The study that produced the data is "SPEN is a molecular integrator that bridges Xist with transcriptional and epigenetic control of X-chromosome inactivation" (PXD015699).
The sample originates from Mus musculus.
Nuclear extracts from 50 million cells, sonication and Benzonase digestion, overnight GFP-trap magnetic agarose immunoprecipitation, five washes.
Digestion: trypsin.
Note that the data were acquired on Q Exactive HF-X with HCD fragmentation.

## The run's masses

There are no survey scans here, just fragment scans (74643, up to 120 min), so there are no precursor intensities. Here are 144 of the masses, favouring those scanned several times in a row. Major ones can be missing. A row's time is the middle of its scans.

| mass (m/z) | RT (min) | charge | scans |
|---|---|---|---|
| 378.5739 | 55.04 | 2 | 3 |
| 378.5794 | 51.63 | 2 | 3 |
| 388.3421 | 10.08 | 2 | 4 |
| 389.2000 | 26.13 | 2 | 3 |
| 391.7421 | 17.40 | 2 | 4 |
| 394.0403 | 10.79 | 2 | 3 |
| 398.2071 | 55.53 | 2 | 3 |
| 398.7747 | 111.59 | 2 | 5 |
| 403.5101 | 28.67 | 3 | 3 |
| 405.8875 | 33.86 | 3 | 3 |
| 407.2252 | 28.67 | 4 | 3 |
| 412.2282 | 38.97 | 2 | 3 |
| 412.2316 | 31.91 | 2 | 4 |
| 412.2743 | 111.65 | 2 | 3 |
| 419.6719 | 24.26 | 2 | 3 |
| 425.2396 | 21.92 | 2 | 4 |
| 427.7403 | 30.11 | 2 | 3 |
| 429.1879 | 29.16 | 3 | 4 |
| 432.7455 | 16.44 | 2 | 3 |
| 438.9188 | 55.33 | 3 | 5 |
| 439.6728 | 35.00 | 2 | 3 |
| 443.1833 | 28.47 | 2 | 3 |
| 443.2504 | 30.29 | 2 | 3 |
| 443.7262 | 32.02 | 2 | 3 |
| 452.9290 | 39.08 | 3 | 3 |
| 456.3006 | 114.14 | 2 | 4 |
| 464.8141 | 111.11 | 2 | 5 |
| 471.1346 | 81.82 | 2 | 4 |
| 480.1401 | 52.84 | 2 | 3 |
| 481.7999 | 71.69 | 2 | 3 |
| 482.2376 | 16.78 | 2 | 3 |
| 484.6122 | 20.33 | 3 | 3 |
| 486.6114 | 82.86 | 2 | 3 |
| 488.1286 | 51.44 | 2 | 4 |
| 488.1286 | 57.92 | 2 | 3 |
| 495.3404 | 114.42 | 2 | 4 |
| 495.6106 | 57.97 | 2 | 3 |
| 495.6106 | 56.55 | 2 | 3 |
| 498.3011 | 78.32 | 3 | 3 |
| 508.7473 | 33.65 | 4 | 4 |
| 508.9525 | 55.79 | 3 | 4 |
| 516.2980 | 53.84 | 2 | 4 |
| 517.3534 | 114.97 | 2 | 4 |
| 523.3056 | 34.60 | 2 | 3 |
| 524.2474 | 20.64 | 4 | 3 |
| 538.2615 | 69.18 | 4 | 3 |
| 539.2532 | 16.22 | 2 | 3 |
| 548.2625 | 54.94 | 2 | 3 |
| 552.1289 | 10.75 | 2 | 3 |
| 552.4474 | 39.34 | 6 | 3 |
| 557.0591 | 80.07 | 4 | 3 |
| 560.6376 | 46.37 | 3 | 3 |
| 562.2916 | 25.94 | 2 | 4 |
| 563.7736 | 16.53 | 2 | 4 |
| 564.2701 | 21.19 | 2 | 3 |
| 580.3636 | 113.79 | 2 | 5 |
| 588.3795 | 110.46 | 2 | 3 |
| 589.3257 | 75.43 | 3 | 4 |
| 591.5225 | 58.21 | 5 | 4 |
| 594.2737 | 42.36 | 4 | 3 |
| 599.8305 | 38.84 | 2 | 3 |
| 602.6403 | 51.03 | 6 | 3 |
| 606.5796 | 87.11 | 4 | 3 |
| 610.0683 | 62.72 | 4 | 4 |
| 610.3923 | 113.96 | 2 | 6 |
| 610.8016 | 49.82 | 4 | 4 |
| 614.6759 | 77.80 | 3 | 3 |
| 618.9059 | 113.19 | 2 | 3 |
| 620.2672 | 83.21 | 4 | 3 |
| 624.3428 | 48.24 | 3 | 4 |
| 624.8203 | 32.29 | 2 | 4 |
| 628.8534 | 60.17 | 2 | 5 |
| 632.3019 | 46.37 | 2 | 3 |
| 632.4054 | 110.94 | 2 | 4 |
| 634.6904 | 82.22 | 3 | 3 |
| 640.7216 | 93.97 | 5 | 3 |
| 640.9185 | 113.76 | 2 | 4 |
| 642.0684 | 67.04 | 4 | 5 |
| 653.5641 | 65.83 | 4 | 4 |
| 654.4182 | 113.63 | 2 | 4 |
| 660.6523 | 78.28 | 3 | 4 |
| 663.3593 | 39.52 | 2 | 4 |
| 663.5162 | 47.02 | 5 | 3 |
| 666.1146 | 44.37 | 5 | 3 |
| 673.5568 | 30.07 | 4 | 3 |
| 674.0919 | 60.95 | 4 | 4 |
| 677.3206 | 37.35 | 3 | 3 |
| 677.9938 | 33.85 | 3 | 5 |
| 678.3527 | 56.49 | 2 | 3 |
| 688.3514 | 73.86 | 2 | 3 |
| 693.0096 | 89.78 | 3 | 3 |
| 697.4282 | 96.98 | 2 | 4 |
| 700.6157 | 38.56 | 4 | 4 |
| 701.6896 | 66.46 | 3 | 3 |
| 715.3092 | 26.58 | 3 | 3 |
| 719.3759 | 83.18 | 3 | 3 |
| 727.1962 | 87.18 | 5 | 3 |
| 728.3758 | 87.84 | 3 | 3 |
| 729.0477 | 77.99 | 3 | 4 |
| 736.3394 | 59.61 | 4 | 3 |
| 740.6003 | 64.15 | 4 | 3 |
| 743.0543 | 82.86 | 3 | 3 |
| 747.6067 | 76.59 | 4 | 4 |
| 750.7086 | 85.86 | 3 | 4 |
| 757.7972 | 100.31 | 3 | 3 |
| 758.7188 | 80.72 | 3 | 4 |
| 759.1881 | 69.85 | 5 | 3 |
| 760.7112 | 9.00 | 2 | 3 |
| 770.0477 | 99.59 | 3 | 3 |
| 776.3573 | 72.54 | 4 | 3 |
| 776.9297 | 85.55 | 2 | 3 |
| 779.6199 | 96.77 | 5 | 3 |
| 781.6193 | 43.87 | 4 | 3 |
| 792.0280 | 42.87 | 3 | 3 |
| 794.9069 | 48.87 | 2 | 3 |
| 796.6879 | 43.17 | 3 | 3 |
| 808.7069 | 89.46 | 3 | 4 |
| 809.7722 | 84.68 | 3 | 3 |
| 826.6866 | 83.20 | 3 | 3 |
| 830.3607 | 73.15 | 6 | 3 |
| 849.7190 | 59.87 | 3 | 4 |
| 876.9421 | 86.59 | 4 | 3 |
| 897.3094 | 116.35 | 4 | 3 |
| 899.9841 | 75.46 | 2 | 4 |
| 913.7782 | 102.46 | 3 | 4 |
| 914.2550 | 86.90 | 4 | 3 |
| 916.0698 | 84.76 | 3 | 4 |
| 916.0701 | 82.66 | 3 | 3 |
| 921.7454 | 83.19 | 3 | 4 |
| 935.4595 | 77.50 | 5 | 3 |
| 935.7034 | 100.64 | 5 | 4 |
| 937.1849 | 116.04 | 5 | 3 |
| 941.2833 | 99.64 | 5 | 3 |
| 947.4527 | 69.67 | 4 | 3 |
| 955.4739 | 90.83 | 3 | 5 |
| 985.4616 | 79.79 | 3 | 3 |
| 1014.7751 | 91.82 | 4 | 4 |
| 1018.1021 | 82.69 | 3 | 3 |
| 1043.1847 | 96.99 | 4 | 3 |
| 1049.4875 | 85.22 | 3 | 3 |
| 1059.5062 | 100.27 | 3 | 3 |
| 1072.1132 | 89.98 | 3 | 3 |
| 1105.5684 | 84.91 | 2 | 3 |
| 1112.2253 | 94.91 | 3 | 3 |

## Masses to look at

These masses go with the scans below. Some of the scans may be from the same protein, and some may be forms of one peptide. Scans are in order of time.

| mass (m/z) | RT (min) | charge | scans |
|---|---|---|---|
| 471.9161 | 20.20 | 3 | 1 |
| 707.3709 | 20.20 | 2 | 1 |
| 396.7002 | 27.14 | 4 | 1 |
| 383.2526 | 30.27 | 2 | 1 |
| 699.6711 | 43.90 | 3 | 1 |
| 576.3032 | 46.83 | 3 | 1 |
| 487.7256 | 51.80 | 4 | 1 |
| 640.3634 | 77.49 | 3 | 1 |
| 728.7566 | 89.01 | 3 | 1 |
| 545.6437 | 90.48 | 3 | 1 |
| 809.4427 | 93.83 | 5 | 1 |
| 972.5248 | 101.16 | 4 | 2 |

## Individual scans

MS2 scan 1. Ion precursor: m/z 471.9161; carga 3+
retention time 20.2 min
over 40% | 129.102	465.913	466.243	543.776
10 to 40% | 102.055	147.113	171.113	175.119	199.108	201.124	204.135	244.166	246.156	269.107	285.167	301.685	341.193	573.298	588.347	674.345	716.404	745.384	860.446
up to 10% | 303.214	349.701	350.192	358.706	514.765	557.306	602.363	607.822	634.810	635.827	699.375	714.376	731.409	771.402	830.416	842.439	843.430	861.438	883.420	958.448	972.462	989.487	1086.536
Best candidate: QAKPEEELREGK (99%)
Marked peaks:
Imm-E 102.06
y1-H2O 129.10
y1 147.11
y2 204.14
y5(2+) 301.69
precursor-H2O(3+) 465.91
precursor-NH3(3+) 466.24
y9(2+) 543.78
y5 602.36
y10(2+) 607.82
y6-NH3 714.38
y6 731.41
y7-H2O 842.44
y7 860.45
y8-NH3 972.46
y8 989.49
y9 1086.54

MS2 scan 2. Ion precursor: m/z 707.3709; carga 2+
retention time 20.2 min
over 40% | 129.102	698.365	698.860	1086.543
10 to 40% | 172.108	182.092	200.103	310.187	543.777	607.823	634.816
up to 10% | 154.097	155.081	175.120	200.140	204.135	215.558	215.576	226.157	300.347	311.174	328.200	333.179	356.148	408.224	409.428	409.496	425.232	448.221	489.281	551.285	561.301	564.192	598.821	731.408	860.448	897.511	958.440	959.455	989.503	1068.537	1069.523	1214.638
Same neutral mass as scan 1, at another charge and at about the same time. Shared peaks include that scan's y2, y6, y7, y8, y9, y9(2+) and y10(2+).
Best candidate: QAKPEEELREGK (99%)
Marked peaks:
y1-H2O 129.10
a2 172.11
b2-H2O 182.09
b2 200.10
int AK 200.14
y2 204.14
int KP 226.16
b3-H2O 310.19
b3-NH3 311.17
b3 328.20
y3 333.18
int PEE 356.15
b4-NH3 408.22
y4 489.28
y9(2+) 543.78
y10-H2O(2+) 598.82
y10(2+) 607.82
precursor-H2O(2+) 698.37
precursor-NH3(2+) 698.86
y6 731.41
y7 860.45
y8 989.50
y9-H2O 1068.54
y9-NH3 1069.52
y9 1086.54
y10 1214.64

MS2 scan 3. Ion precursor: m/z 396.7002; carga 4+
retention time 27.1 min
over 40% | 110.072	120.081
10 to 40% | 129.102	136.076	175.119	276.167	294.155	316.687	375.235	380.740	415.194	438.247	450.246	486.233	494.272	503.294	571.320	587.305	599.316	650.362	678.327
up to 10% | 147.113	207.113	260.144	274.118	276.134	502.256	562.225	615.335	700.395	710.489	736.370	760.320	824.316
Best candidate: no peptide assigned

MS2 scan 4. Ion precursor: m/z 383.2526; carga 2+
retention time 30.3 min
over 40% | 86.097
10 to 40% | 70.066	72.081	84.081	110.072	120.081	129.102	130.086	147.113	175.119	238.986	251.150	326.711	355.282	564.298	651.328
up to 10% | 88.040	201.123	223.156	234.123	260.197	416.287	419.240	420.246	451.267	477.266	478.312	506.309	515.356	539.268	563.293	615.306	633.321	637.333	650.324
Best candidate: LHVGVLK (99%)
Marked peaks:
Imm-V 72.08
Imm-K-NH3 84.08
Imm-L/I 86.10
Imm-H 110.07
y1-H2O 129.10
y1-NH3 130.09
y1 147.11
a2 223.16
b2 251.15
y2 260.20
y6(2+) 326.71
y4 416.29
a5 478.31
b5 506.31
y5 515.36

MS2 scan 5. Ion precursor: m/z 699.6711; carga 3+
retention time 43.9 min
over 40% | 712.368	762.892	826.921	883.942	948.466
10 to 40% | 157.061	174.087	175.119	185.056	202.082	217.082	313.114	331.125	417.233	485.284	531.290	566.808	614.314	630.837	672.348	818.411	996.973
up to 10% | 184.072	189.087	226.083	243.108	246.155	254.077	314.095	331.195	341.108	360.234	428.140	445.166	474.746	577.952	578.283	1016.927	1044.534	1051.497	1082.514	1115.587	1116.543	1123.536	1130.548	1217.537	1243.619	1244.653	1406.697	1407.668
Best candidate: NSENQTYQALDSLNTSRR (99%)
Marked peaks:
a2 174.09
y1 175.12
b2-H2O 184.07
b2-NH3 185.06
int TS 189.09
b2 202.08
int SE 217.08
int NQ 243.11
b3-H2O 313.11
b3-NH3 314.10
b3 331.13
y7(2+) 417.23
b4-NH3 428.14
b4 445.17
y8(2+) 474.75
y9(2+) 531.29
y10(2+) 566.81
y11(2+) 630.84
y12(2+) 712.37
y13(2+) 762.89
y14-NH3(2+) 818.41
y14(2+) 826.92
y15(2+) 883.94
y16(2+) 948.47
y9-NH3 1044.53
y10-NH3 1115.59
y12-NH3 1406.70

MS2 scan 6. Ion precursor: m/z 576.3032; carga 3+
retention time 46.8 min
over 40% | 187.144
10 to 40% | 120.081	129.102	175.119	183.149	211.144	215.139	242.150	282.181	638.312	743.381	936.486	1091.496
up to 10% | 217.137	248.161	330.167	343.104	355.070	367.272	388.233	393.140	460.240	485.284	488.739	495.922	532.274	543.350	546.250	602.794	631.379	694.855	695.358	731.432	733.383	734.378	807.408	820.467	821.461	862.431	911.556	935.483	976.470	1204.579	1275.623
Best candidate: IQPLAIDGGSKDEIDR (99%)
Marked peaks:
y1 175.12
b2 242.15
int PLA 282.18
y9(2+) 488.74
y14(3+) 495.92
y4 532.27
y10(2+) 546.25
y11(2+) 602.79
y12(2+) 638.31
y13(2+) 694.86
y13(2+) M+1 695.36
y14-H2O(2+) 734.38
y14(2+) 743.38
y15(2+) 807.41
y7 862.43
b10-NH3 935.48
y9 976.47
y10 1091.50
y11 1204.58
y12 1275.62

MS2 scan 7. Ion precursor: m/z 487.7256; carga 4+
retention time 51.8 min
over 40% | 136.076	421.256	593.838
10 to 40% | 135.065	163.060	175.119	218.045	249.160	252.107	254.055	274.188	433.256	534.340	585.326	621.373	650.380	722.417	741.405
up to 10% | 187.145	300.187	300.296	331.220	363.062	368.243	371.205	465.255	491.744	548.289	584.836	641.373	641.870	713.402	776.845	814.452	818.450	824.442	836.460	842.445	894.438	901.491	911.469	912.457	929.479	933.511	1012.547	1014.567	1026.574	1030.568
Best candidate: none found
A peptide near this m/z would explain some peaks: YLRPPNTSLFVR [z=3] - y1 175.12, y2 274.19, y3 421.26, b3 433.26, y4 534.34, y5 621.37, y6 722.42, b6 741.41, y7 836.46, b8 929.48, y8 933.51, y9 1030.57

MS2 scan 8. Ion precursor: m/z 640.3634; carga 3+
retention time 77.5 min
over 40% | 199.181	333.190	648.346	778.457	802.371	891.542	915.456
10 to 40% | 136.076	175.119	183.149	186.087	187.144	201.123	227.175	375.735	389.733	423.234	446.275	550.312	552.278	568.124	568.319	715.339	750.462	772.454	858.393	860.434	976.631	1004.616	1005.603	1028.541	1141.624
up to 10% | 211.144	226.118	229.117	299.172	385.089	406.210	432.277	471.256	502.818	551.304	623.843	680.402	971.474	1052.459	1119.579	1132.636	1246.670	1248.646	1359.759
Best candidate: GARVPSPILIISYETFR (99%)
Marked peaks:
Imm-Y 136.08
y1 175.12
int PI-CO 183.15
int IL-CO 199.18
int IS 201.12
int PI 211.14
int IL 227.18
b7(2+) 333.19
b8(2+) 389.73
y3-NH3 406.21
y3 423.23
b9(2+) 446.28
b10(2+) 502.82
b6-H2O 550.31
y4 552.28
b6 568.32
b7-NH3 648.35
y5 715.34
a8 750.46
b8 778.46
y6 802.37
b9 891.54
y7 915.46
a10 976.63
b10 1004.62
y8 1028.54
y9 1141.62

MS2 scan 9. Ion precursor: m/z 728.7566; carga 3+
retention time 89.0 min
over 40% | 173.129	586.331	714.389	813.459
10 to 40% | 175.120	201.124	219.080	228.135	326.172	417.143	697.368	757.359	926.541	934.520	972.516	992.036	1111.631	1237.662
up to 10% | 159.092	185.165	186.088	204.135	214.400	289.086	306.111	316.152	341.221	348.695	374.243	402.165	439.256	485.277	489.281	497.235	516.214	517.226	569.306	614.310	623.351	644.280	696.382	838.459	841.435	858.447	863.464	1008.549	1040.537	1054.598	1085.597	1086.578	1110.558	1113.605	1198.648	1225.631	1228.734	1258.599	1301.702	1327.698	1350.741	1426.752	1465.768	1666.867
Best candidate: no confident match

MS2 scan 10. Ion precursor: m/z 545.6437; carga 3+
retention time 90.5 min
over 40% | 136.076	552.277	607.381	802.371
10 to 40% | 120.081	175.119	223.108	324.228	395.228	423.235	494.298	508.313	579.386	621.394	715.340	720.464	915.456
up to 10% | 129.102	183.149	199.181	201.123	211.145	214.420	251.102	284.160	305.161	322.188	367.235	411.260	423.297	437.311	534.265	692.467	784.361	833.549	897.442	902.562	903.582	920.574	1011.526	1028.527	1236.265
Against scan 8, the neutral mass is about 284.16 Da lighter. Shared peaks include scan 8's y1, y3, y4, y5, y6 and y7. Shifted by that mass: scan 8's b6 to 284.16 (b3 here), b8 to 494.30 (b5 here), b9 to 607.38 (b6 here), b10 to 720.46 (b7 here).
Best candidate: VPSPILIISYETFR (99%)
Marked peaks:
Imm-F 120.08
Imm-Y 136.08
y1 175.12
int PI-CO 183.15
int IS 201.12
int PI 211.15
int SY-CO 223.11
int SY 251.10
b3 284.16
y2-NH3 305.16
y2 322.19
int PIL 324.23
int PSPI 395.23
int SPIL 411.26
y3 423.24
int PILI 437.31
b5 494.30
int PSPIL 508.31
y4-H2O 534.27
y4 552.28
a6 579.39
b6 607.38
int PSPILI 621.39
a7 692.47
y5 715.34
b7 720.46
y6-H2O 784.36
y6 802.37
b8 833.55
y7-H2O 897.44
b9-H2O 902.56
y7 915.46
b9 920.57

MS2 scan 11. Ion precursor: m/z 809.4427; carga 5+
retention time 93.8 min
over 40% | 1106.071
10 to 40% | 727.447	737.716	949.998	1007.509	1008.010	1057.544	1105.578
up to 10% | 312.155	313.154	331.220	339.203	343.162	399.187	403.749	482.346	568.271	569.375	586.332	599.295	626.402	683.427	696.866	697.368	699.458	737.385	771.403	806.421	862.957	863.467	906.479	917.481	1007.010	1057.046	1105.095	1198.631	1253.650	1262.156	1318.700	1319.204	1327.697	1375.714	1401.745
Best candidate: RVLISGTPIQNDLLEYFSLVHFVNSGILGTAHEFKK (90%)
Marked peaks:
b8-H2O(2+) 403.75
b4 482.35
b5 569.38
b6 626.40
b7 727.45
y8 917.48
b21(2+) 1198.63
y22-NH3(2+) 1253.65
y22(2+) 1262.16
y23(2+) 1318.70
y23(2+) M+1 1319.20
y13 1401.75

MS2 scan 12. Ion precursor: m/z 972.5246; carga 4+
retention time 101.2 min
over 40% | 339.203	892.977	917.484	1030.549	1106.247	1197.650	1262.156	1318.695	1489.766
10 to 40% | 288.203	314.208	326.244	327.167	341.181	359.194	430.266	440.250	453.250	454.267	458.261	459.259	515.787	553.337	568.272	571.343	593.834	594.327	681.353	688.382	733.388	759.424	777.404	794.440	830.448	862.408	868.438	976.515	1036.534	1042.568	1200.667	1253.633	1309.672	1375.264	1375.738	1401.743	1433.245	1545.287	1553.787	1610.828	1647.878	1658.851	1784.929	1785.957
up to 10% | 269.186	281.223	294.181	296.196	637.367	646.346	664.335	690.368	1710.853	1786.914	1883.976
Against scan 11, this peptide measures about 156.11 Da lighter. The peaks in common include scan 11's y8, y13, y22(2+) and y23(2+). Moved by the same mass: scan 11's b4 to 326.24 (b3 here), b7 to 571.34 (b6 here).
Best candidate: VLISGTPIQNDLLEYFSLVHFVNSGILGTAHEFKK (99%)
Marked peaks:
int LIS-H2O 296.20
int LIS 314.21
b3 326.24
int PIQ 339.20
int ISGT 359.19
int TPIQ 440.25
y9(2+) 515.79
b6-H2O 553.34
int PIQND 568.27
b6 571.34
int PIQNDL 681.35
y5 688.38
y6 759.42
y16(2+) 892.98
y8 917.48
y9 1030.55
y19(2+) 1042.57
y29(3+) 1106.25
y21(2+) 1197.65
y11 1200.67
y22-NH3(2+) 1253.63
y22(2+) 1262.16
y23-H2O(2+) 1309.67
y23(2+) 1318.70
y13 1401.74
y26(2+) 1489.77
y27-NH3(2+) 1545.29
y27(2+) 1553.79
y15 1647.88
y29(2+) 1658.85
y16 1784.93
b16-H2O 1785.96
b16-NH3 1786.91
y17 1883.98

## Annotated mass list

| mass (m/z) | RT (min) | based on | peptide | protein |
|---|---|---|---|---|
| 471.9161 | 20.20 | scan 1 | QAKPEEELREGK | Rad54l |
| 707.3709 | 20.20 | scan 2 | QAKPEEELREGK | Rad54l |
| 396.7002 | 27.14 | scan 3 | not assigned | - |
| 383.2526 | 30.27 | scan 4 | LHVGVLK | Rad54l |
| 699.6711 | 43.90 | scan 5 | NSENQTYQALDSLNTSRR | Rad54l |
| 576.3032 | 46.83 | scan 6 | IQPLAIDGGSKDEIDR | Rad54l |
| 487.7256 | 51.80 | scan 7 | not assigned | - |
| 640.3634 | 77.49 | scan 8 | GARVPSPILIISYETFR | Rad54l |
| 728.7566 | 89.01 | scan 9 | not assigned | - |
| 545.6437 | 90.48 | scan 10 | VPSPILIISYETFR | Rad54l |
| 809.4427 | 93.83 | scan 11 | RVLISGTPIQNDLLEYFSLVHFVNSGILGTAHEFKK | Rad54l |
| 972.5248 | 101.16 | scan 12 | VLISGTPIQNDLLEYFSLVHFVNSGILGTAHEFKK | Rad54l |

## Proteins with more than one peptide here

- Scans 1, 2, 4, 5, 6, 8, 10, 11 and 12: 8 peptides of DNA repair and recombination protein RAD54-like (Rad54l, P70270). These scans cover residues 238-253, 263-286, 303-355 and 430-441 of its 747 residues.